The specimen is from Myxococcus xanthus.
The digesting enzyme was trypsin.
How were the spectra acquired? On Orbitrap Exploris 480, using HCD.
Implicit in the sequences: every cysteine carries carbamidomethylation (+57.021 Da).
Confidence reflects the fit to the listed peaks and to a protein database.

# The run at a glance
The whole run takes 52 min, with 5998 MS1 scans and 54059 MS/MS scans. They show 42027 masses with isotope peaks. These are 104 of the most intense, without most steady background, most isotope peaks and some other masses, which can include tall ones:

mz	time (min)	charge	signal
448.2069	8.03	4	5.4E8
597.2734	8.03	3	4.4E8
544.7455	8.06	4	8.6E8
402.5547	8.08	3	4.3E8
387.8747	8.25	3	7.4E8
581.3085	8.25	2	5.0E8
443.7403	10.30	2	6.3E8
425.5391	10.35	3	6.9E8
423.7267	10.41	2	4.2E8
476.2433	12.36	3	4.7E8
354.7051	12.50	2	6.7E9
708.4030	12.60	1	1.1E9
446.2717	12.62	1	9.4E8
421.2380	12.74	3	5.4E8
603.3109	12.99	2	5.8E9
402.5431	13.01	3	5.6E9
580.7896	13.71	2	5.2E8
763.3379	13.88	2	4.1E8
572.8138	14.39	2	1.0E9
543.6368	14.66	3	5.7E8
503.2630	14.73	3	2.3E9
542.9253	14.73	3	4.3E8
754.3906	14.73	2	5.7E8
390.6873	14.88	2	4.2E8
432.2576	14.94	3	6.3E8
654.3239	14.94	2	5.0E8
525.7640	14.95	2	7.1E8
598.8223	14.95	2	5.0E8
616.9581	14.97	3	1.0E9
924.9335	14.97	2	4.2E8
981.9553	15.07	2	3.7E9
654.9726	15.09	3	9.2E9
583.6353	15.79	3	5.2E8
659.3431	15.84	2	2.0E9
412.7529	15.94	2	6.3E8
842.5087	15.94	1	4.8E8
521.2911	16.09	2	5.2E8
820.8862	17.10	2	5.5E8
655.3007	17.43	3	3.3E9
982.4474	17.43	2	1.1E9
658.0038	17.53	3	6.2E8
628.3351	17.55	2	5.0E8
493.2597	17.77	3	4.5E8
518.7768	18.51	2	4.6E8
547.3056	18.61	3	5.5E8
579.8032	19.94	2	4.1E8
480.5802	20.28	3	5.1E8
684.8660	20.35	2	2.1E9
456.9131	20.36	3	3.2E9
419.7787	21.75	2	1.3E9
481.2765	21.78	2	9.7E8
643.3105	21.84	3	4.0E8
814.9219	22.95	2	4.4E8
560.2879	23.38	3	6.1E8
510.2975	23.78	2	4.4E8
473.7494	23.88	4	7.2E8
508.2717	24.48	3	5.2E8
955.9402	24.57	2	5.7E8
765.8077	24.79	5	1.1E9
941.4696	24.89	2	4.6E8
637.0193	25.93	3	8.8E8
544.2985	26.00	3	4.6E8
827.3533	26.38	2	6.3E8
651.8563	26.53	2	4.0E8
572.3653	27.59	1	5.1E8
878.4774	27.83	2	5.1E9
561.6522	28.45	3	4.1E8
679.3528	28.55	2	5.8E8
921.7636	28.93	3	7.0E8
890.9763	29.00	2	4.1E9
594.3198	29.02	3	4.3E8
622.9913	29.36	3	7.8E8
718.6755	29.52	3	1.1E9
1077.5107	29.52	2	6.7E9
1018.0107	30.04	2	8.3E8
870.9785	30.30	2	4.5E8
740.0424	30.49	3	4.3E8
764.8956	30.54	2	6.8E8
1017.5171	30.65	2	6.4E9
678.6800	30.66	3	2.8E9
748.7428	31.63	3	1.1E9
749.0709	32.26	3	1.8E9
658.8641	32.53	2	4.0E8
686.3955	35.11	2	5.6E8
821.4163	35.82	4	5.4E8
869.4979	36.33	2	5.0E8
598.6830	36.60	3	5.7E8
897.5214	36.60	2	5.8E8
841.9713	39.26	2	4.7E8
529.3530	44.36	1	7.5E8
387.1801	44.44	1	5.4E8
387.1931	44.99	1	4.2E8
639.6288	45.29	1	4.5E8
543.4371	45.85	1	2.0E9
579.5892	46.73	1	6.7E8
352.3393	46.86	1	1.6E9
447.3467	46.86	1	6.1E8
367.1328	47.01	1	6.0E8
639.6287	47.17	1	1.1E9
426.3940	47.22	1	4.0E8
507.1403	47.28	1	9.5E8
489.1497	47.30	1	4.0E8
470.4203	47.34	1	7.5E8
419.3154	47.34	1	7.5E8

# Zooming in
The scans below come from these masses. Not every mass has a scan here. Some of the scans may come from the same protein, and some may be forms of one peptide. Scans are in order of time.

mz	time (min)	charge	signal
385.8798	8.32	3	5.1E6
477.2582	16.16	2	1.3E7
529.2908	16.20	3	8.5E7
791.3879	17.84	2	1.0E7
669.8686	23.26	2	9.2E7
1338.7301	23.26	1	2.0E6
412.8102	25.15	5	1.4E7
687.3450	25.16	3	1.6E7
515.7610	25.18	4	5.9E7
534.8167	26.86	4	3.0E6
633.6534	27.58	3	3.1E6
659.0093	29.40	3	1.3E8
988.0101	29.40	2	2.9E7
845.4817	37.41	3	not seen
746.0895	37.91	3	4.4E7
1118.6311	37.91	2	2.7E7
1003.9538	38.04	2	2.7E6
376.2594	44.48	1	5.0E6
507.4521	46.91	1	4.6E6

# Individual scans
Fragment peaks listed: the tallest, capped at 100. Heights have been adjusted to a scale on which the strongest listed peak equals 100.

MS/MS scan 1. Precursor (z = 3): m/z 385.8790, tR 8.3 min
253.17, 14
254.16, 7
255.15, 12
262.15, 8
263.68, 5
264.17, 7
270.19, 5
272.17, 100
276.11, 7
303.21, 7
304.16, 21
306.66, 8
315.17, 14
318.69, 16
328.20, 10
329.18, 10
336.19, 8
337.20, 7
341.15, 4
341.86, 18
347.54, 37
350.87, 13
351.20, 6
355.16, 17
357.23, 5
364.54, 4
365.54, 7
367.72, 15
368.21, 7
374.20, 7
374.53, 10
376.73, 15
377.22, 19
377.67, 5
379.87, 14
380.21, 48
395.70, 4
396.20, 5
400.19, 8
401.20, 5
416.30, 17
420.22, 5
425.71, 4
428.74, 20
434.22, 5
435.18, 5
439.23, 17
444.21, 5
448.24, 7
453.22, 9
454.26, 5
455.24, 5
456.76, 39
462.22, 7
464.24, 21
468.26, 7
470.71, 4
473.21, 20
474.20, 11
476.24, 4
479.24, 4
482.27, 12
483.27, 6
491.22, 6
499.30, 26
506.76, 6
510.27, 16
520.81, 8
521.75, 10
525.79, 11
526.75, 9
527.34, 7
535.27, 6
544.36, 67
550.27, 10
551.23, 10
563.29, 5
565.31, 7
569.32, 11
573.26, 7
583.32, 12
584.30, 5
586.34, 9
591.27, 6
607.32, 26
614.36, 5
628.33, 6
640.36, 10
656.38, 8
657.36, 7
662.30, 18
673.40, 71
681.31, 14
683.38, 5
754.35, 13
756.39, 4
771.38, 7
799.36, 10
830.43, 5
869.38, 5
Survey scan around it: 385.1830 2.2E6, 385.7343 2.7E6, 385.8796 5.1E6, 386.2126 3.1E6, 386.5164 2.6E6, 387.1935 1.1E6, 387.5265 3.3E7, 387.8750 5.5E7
Candidate: DKRQENLPR (near certain)
From: Propionyl-CoA carboxylase beta chain (pccB, Q1DDA0)
Fragment ions:
m/z 272.17: y2
m/z 380.21: precursor-NH3+++
m/z 456.76: y7++
m/z 347.54: y8+++
m/z 499.30: y4
m/z 379.87: precursor-H2O+++
m/z 754.35: b6-NH3
m/z 255.15: y2-NH3
m/z 482.27: y4-NH3
m/z 329.18: b5++
m/z 520.81: y8++
m/z 771.38: b6
m/z 448.24: y7-NH3++
m/z 254.16: y2-H2O
m/z 628.33: y5
m/z 434.22: b7-NH3++
m/z 377.67: b6-NH3++
m/z 756.39: y6

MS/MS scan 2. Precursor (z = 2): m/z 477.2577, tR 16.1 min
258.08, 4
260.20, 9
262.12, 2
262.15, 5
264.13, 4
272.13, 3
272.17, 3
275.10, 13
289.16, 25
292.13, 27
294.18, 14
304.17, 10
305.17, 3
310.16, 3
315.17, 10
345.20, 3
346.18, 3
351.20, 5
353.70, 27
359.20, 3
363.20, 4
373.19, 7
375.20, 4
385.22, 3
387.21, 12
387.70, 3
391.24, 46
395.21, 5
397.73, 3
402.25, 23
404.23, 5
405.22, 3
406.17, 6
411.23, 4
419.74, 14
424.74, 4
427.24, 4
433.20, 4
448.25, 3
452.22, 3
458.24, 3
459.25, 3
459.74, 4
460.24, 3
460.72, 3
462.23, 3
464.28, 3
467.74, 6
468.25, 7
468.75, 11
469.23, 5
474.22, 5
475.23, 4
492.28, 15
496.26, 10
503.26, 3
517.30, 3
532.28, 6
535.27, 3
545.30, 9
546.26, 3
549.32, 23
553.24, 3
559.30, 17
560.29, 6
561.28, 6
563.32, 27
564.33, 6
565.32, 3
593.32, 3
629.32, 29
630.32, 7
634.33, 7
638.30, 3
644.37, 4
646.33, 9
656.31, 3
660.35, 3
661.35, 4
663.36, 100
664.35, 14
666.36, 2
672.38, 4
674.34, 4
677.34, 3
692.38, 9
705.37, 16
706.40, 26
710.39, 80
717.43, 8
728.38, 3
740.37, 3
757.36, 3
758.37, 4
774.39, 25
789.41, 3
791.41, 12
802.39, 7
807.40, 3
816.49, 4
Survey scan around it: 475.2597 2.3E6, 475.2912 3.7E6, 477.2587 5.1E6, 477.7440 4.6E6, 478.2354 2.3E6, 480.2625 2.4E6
Candidate: DKFATPFK (near certain)
From: Propionyl-CoA carboxylase beta chain (pccB, Q1DDA0)
Fragment ions:
m/z 710.39: y6
m/z 391.24: y3
m/z 563.32: y5
m/z 492.28: y4
m/z 294.18: y2
m/z 419.74: y7++
m/z 468.75: precursor-NH3++
m/z 692.38: y6-H2O
m/z 373.19: b3-H2O
m/z 468.25: precursor-H2O++
m/z 363.20: a3
m/z 411.23: y7-NH3++
m/z 807.40: b7
m/z 462.23: b4
m/z 448.25: internal KFAT
m/z 546.26: b5-NH3
m/z 346.18: internal TPF
Likely also present: YQNFIGGR, charge 2, m/z 477.74; its peaks: y3 289.16, b2 292.13, y4 402.25, b3 406.17, y5 549.32, b4 553.24, y6 663.36, y7 791.41

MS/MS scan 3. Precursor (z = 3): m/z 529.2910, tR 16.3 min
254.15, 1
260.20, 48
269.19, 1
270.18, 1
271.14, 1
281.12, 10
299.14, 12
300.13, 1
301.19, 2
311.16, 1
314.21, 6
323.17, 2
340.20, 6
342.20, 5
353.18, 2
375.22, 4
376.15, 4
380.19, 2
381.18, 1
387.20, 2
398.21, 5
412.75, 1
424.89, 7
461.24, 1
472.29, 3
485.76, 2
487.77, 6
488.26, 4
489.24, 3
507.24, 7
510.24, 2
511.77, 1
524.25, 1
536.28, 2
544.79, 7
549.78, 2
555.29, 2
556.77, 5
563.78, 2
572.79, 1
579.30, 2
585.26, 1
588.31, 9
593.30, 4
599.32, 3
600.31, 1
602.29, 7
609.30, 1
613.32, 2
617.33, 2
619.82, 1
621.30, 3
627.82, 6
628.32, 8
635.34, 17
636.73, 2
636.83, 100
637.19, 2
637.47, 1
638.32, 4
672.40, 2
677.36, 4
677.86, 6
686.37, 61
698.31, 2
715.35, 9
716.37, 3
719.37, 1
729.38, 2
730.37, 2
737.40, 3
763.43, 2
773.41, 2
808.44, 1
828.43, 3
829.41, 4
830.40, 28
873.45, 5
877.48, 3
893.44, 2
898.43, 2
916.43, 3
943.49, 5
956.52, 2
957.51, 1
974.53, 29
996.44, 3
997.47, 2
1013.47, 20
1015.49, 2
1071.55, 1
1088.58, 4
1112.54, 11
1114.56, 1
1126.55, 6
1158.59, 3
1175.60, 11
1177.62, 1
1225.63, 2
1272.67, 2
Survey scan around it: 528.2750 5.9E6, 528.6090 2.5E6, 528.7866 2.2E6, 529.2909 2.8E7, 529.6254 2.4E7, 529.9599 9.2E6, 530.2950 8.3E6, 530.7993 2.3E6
Candidate: TIVPSNPNKPYDIK (near certain)
From: Propionyl-CoA carboxylase beta chain (pccB, Q1DDA0)
Fragment ions:
m/z 636.83: y11++
m/z 686.37: y12++
m/z 260.20: y2
m/z 974.53: y8
m/z 635.34: y5
m/z 299.14: internal PSN
m/z 1175.60: y10
m/z 281.12: internal PSN-H2O
m/z 588.31: y10++
m/z 628.32: y11-NH3++
m/z 544.79: y9++
m/z 424.89: y11+++
m/z 487.77: y8++
m/z 314.21: b3
m/z 340.20: internal PNK
m/z 677.86: y12-NH3++
m/z 627.82: y11-H2O++
m/z 398.21: internal VPSN
m/z 638.32: internal PSNPNK
m/z 677.36: y12-H2O++
m/z 375.22: y3
m/z 376.15: internal PYD
m/z 1088.58: y9
m/z 877.48: y7
m/z 1158.59: y10-NH3
m/z 489.24: internal PYDI
m/z 536.28: y9-NH3++
m/z 579.30: y10-H2O++
m/z 763.43: y6
m/z 1272.67: y11
m/z 617.33: y5-H2O
m/z 956.52: y8-H2O
m/z 957.51: y8-NH3
m/z 600.31: internal PNKPY
m/z 1071.55: y9-NH3

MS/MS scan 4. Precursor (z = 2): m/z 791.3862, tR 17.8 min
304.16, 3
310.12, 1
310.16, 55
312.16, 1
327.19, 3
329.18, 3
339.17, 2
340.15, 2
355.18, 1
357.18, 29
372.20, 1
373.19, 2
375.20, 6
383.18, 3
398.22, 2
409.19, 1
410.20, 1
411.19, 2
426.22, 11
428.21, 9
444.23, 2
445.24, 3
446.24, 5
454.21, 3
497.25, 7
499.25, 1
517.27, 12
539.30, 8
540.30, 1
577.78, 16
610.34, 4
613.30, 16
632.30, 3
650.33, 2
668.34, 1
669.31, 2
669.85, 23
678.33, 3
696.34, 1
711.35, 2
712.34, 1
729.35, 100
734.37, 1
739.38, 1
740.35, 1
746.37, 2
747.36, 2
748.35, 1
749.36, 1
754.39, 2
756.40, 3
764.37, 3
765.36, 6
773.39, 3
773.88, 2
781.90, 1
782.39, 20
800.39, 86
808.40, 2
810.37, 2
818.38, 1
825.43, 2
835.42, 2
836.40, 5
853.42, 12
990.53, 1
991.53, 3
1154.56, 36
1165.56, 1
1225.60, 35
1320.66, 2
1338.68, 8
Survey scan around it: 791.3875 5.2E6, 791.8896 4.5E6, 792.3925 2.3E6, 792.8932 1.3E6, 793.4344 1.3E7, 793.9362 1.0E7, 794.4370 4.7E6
Candidate: NELAK(+226.08)APDAAAER (very likely)
From: Propionyl-CoA carboxylase beta chain (pccB, Q1DDA0)
Fragment ions:
m/z 729.35: y7
m/z 800.39: y8
m/z 1154.56: y9
m/z 1225.60: y10
m/z 357.18: b3
m/z 669.85: y11++
m/z 782.39: b5
m/z 577.78: y9++
m/z 613.30: y10++
m/z 853.42: b6
m/z 517.27: y5
m/z 426.22: internal AK(+226.08)
m/z 428.21: b4
m/z 1338.68: y11
m/z 539.30: internal LAK(+226.08)
m/z 497.25: internal AK(+226.08)A
m/z 765.36: b5-NH3
m/z 375.20: y3
m/z 836.40: b6-NH3
m/z 446.24: y4
m/z 610.34: internal LAK(+226.08)A
m/z 632.30: y6
m/z 764.37: b5-H2O
m/z 304.16: y2
m/z 329.18: a3
m/z 1320.66: y11-H2O
m/z 340.15: b3-NH3
m/z 825.43: a6
m/z 398.22: internal AK(+226.08)-CO
m/z 754.39: a5
m/z 411.19: b4-NH3
m/z 339.17: b3-H2O
m/z 734.37: y12++
m/z 668.34: internal ELAK(+226.08)
m/z 410.20: b4-H2O

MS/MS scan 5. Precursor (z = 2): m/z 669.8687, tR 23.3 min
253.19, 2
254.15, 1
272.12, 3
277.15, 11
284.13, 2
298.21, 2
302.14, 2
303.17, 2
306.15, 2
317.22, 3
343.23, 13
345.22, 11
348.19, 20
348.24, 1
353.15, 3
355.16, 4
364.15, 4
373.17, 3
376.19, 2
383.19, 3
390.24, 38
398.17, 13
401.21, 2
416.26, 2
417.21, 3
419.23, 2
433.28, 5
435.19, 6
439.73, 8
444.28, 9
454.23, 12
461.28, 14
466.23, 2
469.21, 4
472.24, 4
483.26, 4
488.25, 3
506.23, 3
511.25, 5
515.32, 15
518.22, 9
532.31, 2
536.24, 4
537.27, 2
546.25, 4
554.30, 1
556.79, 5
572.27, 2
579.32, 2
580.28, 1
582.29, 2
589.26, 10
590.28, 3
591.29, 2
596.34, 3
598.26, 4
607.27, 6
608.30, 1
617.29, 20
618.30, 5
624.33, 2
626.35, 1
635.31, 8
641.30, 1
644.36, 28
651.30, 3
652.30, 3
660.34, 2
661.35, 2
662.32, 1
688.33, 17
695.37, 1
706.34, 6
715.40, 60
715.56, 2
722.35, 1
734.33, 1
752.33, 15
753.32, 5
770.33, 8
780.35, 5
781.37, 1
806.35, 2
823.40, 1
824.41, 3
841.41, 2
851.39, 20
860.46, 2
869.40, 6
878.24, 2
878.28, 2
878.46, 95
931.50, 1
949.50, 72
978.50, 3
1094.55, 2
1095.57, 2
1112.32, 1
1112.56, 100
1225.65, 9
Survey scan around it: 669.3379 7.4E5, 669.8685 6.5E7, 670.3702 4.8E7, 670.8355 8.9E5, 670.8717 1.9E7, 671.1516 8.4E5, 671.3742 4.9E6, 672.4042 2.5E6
Candidate: LLYAYAEATVPK (near certain)
From: Propionyl-CoA carboxylase beta chain (pccB, Q1DDA0)
Fragment ions:
m/z 1112.56: y10
m/z 878.46: y8
m/z 949.50: y9
m/z 715.40: y7
m/z 390.24: b3
m/z 644.36: y6
m/z 348.19: internal LYA
m/z 515.32: y5
m/z 461.28: b4
m/z 343.23: y3
m/z 398.17: internal YAY
m/z 277.15: internal LY
m/z 444.28: y4
m/z 1225.65: y11
m/z 439.73: y8++
m/z 435.19: internal AYAE
m/z 433.28: a4
m/z 556.79: y10++
m/z 511.25: internal LYAY
m/z 364.15: internal YAE
m/z 469.21: internal YAYA
m/z 373.17: internal AEAT
m/z 596.34: a5
m/z 978.50: b9-H2O
m/z 272.12: internal AEA
m/z 306.15: internal AYA
m/z 860.46: y8-H2O
m/z 624.33: b5
m/z 661.35: precursor-NH3++
m/z 284.13: internal EAT-H2O
m/z 1095.57: b10
m/z 302.14: internal EAT
m/z 1094.55: y10-H2O
m/z 695.37: b6
m/z 626.35: y6-H2O

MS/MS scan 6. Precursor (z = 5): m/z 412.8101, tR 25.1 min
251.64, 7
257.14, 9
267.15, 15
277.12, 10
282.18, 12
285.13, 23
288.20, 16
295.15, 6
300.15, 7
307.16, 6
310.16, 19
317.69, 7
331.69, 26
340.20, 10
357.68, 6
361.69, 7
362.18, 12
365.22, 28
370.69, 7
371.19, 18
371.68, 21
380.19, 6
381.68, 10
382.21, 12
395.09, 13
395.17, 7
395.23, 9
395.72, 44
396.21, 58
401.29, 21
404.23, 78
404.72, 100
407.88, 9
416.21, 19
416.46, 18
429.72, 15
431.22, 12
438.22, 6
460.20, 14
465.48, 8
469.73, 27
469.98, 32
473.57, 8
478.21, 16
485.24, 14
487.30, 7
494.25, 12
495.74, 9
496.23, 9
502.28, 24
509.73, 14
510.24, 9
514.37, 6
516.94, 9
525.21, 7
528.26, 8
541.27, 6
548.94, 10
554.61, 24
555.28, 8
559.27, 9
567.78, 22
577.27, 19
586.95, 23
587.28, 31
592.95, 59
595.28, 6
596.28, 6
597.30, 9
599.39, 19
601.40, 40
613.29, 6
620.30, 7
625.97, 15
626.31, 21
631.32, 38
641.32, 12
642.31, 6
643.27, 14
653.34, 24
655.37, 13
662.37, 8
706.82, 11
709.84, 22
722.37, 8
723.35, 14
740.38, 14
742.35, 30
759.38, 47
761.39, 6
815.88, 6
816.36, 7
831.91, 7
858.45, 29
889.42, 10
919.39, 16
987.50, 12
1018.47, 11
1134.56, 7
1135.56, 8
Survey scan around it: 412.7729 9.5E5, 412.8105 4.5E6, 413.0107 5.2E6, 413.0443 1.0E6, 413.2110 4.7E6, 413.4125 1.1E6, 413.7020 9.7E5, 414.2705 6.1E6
Candidate: AIVDDKHFFEVQEHFAK (near certain)
From: Propionyl-CoA carboxylase beta chain (pccB, Q1DDA0)
Fragment ions:
m/z 592.95: y14+++
m/z 759.38: y6
m/z 631.32: y5
m/z 742.35: y6-NH3
m/z 858.45: y7
m/z 365.22: y3
m/z 502.28: y4
m/z 554.61: y13+++
m/z 709.84: y11++
m/z 567.78: y9++
m/z 371.68: y6-NH3++
m/z 626.31: y15+++ M+1
m/z 371.19: y6-H2O++
m/z 429.72: y7++
m/z 625.97: y15+++
m/z 485.24: y4-NH3
m/z 641.32: y10++
m/z 987.50: y8
m/z 494.25: y8++
m/z 559.27: y9-NH3++
m/z 528.26: b9-H2O++
m/z 1135.56: y9 M+1
m/z 473.57: y11+++
m/z 395.17: internal QEH
m/z 251.64: y4++
m/z 1134.56: y9
m/z 307.16: y5-H2O++
m/z 380.19: y6++
m/z 761.39: b7-H2O

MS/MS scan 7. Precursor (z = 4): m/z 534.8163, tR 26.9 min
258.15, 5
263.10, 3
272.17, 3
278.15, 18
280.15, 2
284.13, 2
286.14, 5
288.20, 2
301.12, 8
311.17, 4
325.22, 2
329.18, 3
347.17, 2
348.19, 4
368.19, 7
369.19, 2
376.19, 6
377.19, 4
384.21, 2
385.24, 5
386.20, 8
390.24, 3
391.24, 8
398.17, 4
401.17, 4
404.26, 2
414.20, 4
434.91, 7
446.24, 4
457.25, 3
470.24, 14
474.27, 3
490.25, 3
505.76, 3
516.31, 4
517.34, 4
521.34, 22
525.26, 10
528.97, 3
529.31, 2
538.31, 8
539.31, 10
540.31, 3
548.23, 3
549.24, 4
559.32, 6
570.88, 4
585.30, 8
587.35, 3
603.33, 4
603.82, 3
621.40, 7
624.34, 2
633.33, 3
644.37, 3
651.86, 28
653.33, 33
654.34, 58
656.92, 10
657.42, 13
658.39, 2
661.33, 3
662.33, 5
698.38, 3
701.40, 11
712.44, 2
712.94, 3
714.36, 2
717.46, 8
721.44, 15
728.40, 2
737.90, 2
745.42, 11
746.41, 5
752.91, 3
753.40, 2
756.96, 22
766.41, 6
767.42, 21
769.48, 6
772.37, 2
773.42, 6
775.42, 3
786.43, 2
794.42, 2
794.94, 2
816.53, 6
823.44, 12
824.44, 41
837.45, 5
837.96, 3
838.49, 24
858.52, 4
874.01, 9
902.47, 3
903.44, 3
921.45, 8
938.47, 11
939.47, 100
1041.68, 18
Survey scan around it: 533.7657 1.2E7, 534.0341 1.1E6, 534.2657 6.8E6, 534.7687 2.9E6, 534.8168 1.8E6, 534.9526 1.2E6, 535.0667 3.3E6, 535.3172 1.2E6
Relative to scan 5, the neutral mass is about 797.51 Da heavier. The peaks in common include that scan's b3 and b5. Moved by the same mass, divided by the ion's charge: scan 5's y8++ to 838.49 (y15++ here).
Candidate: LLYAYAEATVPKVTVITRK (near certain)
From: Propionyl-CoA carboxylase beta chain (pccB, Q1DDA0)
Fragment ions:
m/z 651.86: b12-H2O++
m/z 838.49: y15++
m/z 521.34: y9++
m/z 756.96: y14++
m/z 1041.68: y9
m/z 721.44: y13++
m/z 657.42: y12++ M+1
m/z 701.40: b13-H2O++
m/z 656.92: y12++
m/z 874.01: y16++
m/z 717.46: y6
m/z 621.40: y11++
m/z 559.32: y15+++
m/z 816.53: y7
m/z 398.17: internal YAY
m/z 517.34: y4
m/z 348.19: internal LYA
m/z 570.88: y10++
m/z 712.94: y13-NH3++
m/z 390.24: b3
m/z 325.22: internal VPK
m/z 404.26: y3
m/z 624.34: b5
m/z 712.44: y13-H2O++
Likely also present: GANGIDFLMK, charge 2, m/z 533.27; its peaks: y2 278.15, y3 391.24, y4 538.31, y5 653.33, y7 823.44

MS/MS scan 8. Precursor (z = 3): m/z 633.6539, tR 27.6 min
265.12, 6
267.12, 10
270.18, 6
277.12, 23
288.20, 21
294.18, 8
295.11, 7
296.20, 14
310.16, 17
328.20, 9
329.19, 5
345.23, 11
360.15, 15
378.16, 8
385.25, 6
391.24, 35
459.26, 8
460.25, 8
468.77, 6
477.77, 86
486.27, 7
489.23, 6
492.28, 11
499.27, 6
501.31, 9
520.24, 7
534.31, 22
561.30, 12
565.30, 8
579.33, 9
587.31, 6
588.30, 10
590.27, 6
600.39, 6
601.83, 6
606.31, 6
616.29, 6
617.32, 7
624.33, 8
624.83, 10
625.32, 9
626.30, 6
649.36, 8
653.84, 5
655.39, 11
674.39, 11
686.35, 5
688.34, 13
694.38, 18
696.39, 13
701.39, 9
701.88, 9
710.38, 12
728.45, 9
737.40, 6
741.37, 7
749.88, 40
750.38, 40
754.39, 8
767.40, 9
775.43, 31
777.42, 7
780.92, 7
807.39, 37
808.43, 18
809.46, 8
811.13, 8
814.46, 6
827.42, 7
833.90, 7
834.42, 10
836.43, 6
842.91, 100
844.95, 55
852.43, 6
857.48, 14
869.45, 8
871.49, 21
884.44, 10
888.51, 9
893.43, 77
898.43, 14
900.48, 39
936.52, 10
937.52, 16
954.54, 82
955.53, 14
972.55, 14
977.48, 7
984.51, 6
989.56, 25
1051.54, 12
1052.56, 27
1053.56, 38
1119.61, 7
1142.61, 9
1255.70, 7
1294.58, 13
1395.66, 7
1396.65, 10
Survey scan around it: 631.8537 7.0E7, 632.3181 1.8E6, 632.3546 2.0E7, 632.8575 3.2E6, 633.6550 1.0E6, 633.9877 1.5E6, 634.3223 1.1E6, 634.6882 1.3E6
Relative to scan 2, this peptide measures about 945.44 Da heavier. Shared peaks include that scan's y2, y3, y4 and y6.
Candidate: LTADYRDK(+226.08)FATPFK (very likely)
From: Propionyl-CoA carboxylase beta chain (pccB, Q1DDA0)
Fragment ions:
m/z 842.91: y12++
m/z 893.43: y13++
m/z 750.38: y10++ M+1
m/z 749.88: y10++
m/z 807.39: y11++
m/z 391.24: y3
m/z 710.38: y6
m/z 492.28: y4
m/z 884.44: y13-H2O++
m/z 294.18: y2
m/z 833.90: y12-H2O++
m/z 741.37: y10-NH3++

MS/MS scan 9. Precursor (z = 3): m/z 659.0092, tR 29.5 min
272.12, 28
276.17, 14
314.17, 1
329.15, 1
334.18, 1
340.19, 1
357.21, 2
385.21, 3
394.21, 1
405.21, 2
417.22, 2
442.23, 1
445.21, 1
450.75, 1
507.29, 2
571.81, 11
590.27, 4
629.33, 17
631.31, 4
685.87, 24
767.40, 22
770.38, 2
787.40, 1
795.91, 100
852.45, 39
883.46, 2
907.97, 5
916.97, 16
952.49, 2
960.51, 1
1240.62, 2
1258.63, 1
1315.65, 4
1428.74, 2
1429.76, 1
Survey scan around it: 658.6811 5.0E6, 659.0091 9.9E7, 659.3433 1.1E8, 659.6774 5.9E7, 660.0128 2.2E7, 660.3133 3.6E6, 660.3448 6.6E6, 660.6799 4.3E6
Candidate: AAELGYIDEIIRPEETR (near certain)
From: Propionyl-CoA carboxylase beta chain (pccB, Q1DDA0)
Fragment ions:
m/z 795.91: y13++
m/z 852.45: y14++
m/z 272.12: b3
m/z 685.87: y11++
m/z 767.40: y12++
m/z 629.33: y10++
m/z 916.97: y15++
m/z 276.17: y2
m/z 571.81: y9++
m/z 907.97: y15-H2O++
m/z 631.31: y5
m/z 385.21: b4
m/z 507.29: y8++
m/z 405.21: y3
m/z 357.21: a4
m/z 883.46: y7-NH3
m/z 952.49: y16++
m/z 1240.62: y10-NH3
m/z 770.38: y6-NH3
m/z 442.23: b5
m/z 394.21: y6++
m/z 314.17: internal AEL
m/z 450.75: y7++
m/z 787.40: y6
m/z 334.18: internal LGY

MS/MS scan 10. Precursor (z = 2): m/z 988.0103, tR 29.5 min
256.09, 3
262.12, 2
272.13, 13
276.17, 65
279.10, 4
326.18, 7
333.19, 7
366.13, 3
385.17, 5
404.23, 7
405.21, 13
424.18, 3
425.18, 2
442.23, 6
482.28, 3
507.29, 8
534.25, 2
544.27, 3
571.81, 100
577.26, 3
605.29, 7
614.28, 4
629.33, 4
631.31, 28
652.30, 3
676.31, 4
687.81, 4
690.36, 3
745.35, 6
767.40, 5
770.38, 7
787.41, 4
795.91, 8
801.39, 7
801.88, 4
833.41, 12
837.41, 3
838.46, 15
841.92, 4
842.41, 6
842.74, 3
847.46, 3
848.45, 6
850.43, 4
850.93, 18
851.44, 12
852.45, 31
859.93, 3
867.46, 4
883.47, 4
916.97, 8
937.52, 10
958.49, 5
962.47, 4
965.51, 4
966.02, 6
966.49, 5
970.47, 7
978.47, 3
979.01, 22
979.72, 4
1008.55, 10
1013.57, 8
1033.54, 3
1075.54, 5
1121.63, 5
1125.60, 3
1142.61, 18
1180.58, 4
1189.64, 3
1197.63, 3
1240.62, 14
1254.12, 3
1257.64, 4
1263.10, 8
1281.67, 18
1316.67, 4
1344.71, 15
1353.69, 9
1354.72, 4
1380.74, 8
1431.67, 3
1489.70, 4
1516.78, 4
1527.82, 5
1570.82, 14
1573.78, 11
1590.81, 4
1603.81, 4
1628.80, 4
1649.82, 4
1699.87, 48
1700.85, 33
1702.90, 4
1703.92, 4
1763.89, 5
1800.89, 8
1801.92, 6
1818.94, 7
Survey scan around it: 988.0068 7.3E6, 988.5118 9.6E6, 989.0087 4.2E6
The same neutral mass as scan 9, at another charge and at about the same time. Recurring here: that scan's y6, y8++, y9++, y10++, y12++, y13++, y14++ and y15++.
Candidate: AAELGYIDEIIRPEETR (near certain)
From: Propionyl-CoA carboxylase beta chain (pccB, Q1DDA0)
Fragment ions:
m/z 571.81: y9++
m/z 276.17: y2
m/z 1699.87: b15
m/z 852.45: y14++
m/z 631.31: y5
m/z 979.01: precursor-H2O++
m/z 1142.61: y9
m/z 1344.71: b12
m/z 1240.62: y10-NH3
m/z 1570.82: b14
m/z 405.21: y3
m/z 833.41: b8
m/z 1573.78: y13-NH3
m/z 1353.69: y11-NH3
m/z 1013.57: y8
m/z 507.29: y8++
m/z 916.97: y15++
m/z 1800.89: b16
m/z 795.91: y13++
m/z 605.29: b6
m/z 770.38: y6-NH3
m/z 442.23: b5
m/z 767.40: y12++
m/z 1075.54: b10
m/z 629.33: y10++
m/z 1590.81: y13
m/z 787.41: y6
m/z 1257.64: y10
m/z 1703.92: y14
m/z 850.43: b15++
m/z 841.92: b15-NH3++
m/z 883.47: y7-NH3
m/z 614.28: y5-NH3
m/z 1516.78: y12-NH3
m/z 1125.60: y9-NH3
m/z 534.25: y4

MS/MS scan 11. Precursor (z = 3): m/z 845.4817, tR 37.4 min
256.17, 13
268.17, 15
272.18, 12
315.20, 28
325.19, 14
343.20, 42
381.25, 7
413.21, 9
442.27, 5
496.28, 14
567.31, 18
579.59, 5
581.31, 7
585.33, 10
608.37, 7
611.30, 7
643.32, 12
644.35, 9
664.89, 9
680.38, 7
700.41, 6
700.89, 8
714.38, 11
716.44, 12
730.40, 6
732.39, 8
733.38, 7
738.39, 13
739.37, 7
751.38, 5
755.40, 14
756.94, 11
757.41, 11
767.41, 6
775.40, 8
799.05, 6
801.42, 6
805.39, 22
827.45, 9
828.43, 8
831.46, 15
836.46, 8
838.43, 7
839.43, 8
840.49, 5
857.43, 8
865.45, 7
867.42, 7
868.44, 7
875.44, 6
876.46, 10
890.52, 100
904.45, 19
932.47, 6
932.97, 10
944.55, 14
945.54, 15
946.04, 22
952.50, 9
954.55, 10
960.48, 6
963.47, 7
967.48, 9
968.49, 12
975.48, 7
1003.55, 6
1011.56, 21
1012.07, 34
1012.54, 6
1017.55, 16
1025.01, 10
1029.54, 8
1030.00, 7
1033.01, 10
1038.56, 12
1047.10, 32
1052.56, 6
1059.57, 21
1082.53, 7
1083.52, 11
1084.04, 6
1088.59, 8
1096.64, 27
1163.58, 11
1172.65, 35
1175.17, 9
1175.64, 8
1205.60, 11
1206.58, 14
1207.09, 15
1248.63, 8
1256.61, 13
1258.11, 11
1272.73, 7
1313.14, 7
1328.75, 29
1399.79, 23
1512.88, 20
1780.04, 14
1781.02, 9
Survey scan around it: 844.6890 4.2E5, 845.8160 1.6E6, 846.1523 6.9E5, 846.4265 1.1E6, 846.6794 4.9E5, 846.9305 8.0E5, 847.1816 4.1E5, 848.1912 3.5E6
Candidate: SVGVVANQPAVLAGVLDIDASIKAAR (near certain)
From: Propionyl-CoA carboxylase beta chain (pccB, Q1DDA0)
Fragment ions:
m/z 890.52: y18++
m/z 343.20: b4
m/z 1172.65: y11
m/z 1012.07: y20++ M+1
m/z 1047.10: y21++
m/z 1328.75: y13
m/z 315.20: a4
m/z 1096.64: y22++
m/z 1399.79: y14
m/z 946.04: y19-NH3++
m/z 1059.57: y10
m/z 1011.56: y20++
m/z 1512.88: y15
m/z 831.46: y8
m/z 945.54: y19-H2O++
m/z 268.17: internal PAV
m/z 1780.04: y18
m/z 944.55: y9
m/z 325.19: b4-H2O
m/z 755.40: b8
m/z 738.39: b8-NH3
m/z 256.17: internal VGV
m/z 716.44: y7
m/z 1038.56: y21-NH3++
m/z 756.94: y15++
m/z 954.55: y19++
m/z 413.21: internal VANQ
m/z 664.89: y13++
m/z 381.25: internal PAVL
m/z 700.41: y14++
m/z 442.27: b5

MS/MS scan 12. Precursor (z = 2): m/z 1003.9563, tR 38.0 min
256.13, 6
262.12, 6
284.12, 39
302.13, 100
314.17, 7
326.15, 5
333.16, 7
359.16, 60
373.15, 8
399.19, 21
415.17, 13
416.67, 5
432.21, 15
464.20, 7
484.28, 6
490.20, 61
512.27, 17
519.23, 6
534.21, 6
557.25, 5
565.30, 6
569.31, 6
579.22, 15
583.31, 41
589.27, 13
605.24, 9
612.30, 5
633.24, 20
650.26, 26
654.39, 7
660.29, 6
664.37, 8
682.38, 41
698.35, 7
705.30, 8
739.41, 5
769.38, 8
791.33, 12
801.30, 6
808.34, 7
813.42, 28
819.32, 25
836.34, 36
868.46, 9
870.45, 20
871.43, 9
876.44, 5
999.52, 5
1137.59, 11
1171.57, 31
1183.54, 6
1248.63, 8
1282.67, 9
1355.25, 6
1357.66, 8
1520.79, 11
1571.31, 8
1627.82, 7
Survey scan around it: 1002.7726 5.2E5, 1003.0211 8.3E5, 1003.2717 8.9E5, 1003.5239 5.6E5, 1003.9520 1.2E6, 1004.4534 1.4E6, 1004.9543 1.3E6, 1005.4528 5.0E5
Candidate: ADMNFAWPTAEIAVMGPEG (very likely)
From: Propionyl-CoA carboxylase beta chain (pccB, Q1DDA0)
Fragment ions:
m/z 302.13: y3
m/z 490.20: y5
m/z 359.16: y4
m/z 583.31: internal PTAEIA
m/z 284.12: y3-H2O
m/z 836.34: b7
m/z 1171.57: y12
m/z 650.26: b6
m/z 819.32: b7-NH3
m/z 399.19: internal PTAE
m/z 633.24: b6-NH3
m/z 512.27: internal PTAEI
m/z 579.22: b5
m/z 589.27: y6
m/z 415.17: internal MGPE
m/z 464.20: internal MNFA
m/z 808.34: a7
m/z 333.16: internal NFA
m/z 262.12: internal NF
m/z 660.29: y7

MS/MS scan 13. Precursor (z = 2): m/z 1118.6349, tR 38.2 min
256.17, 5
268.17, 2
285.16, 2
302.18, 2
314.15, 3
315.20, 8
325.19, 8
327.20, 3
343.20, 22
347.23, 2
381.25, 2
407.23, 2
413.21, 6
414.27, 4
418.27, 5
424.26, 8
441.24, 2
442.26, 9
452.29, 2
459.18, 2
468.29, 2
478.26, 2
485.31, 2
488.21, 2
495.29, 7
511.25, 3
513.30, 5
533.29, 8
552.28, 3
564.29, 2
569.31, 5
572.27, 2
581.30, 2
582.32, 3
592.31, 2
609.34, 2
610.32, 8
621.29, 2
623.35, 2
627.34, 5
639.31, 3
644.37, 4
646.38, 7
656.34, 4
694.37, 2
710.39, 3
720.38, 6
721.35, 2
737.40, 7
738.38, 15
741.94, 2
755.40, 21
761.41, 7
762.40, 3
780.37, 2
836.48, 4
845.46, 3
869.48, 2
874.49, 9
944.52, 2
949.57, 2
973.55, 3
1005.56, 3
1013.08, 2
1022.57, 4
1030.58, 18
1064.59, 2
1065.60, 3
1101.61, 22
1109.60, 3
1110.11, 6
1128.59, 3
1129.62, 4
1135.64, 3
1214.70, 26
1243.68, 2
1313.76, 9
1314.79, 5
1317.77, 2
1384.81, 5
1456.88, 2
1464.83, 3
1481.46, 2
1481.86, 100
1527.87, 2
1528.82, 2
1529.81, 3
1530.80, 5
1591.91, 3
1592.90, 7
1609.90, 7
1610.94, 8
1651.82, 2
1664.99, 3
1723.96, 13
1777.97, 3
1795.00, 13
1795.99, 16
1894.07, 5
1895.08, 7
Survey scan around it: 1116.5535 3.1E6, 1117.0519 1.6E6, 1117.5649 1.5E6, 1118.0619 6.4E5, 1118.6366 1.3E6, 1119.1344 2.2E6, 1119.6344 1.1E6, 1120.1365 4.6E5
Against scan 11, this peptide measures about 298.17 Da lighter. Shared peaks include that scan's b4, b5 and b8. Moved by the same mass: that scan's y7 to 418.27 (y4 here), y8 to 533.29 (y5 here), y9 to 646.38 (y6 here), y10 to 761.41 (y7 here), y11 to 874.49 (y8 here).
Candidate: SVGVVANQPAVLAGVLDIDASIK (near certain)
From: Propionyl-CoA carboxylase beta chain (pccB, Q1DDA0)
Fragment ions:
m/z 1481.86: y15
m/z 1214.70: y12
m/z 1101.61: y11
m/z 343.20: b4
m/z 755.40: b8
m/z 1030.58: y10
m/z 1795.99: y18 M+1
m/z 738.38: b8-NH3
m/z 1723.96: y17
m/z 1795.00: y18
m/z 874.49: y8
m/z 1313.76: y13
m/z 442.26: b5
m/z 424.26: b5-H2O
m/z 325.19: b4-H2O
m/z 315.20: a4
m/z 533.29: y5
m/z 610.32: b7-NH3
m/z 1609.90: y16
m/z 1592.90: y16-NH3
m/z 761.41: y7
m/z 1895.08: y19 M+1
m/z 495.29: b6-H2O
m/z 737.40: b8-H2O
m/z 646.38: y6
m/z 1110.11: precursor-NH3++
m/z 413.21: internal VANQ
m/z 513.30: b6
m/z 256.17: internal VGV
m/z 418.27: y4
m/z 627.34: b7
m/z 1894.07: y19
m/z 1384.81: y14
m/z 414.27: a5
m/z 1022.57: b11
m/z 314.15: internal ANQ
m/z 1464.83: y15-NH3
m/z 1135.64: b12
m/z 1591.91: y16-H2O
m/z 1777.97: y18-NH3
m/z 973.55: y9
m/z 327.20: internal GVVA
m/z 609.34: b7-H2O
m/z 381.25: internal PAVL
m/z 347.23: y3
m/z 268.17: internal PAV
m/z 485.31: a6
m/z 285.16: internal VAN

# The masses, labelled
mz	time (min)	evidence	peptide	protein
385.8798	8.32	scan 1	DKRQENLPR	pccB
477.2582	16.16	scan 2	DKFATPFK	pccB
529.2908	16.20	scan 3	TIVPSNPNKPYDIK	pccB
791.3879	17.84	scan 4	NELAK(+226.08)APDAAAER	pccB
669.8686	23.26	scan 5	LLYAYAEATVPK	pccB
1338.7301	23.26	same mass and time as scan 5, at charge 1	LLYAYAEATVPK	pccB
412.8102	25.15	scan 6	AIVDDKHFFEVQEHFAK	pccB
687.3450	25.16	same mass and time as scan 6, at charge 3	AIVDDKHFFEVQEHFAK	pccB
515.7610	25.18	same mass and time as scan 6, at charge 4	AIVDDKHFFEVQEHFAK	pccB
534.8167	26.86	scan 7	LLYAYAEATVPKVTVITRK	pccB
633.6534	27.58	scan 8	LTADYRDK(+226.08)FATPFK	pccB
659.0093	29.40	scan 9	AAELGYIDEIIRPEETR	pccB
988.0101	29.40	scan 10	AAELGYIDEIIRPEETR	pccB
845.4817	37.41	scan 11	SVGVVANQPAVLAGVLDIDASIKAAR	pccB
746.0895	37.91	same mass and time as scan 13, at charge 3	SVGVVANQPAVLAGVLDIDASIK	pccB
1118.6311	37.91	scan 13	SVGVVANQPAVLAGVLDIDASIK	pccB
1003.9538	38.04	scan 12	ADMNFAWPTAEIAVMGPEG	pccB
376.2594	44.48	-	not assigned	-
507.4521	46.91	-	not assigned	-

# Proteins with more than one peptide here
- Scans 1, 2, 3, 4, 5, 6, 7, 8, 9, 10, 11, 12 and 13: 12 peptides of Propionyl-CoA carboxylase beta chain (pccB, Q1DDA0). These scans cover residues 277-290, 295-311, 324-349, 388-406, 422-440, 448-460, 463-493 and 505-513 of its 520 residues.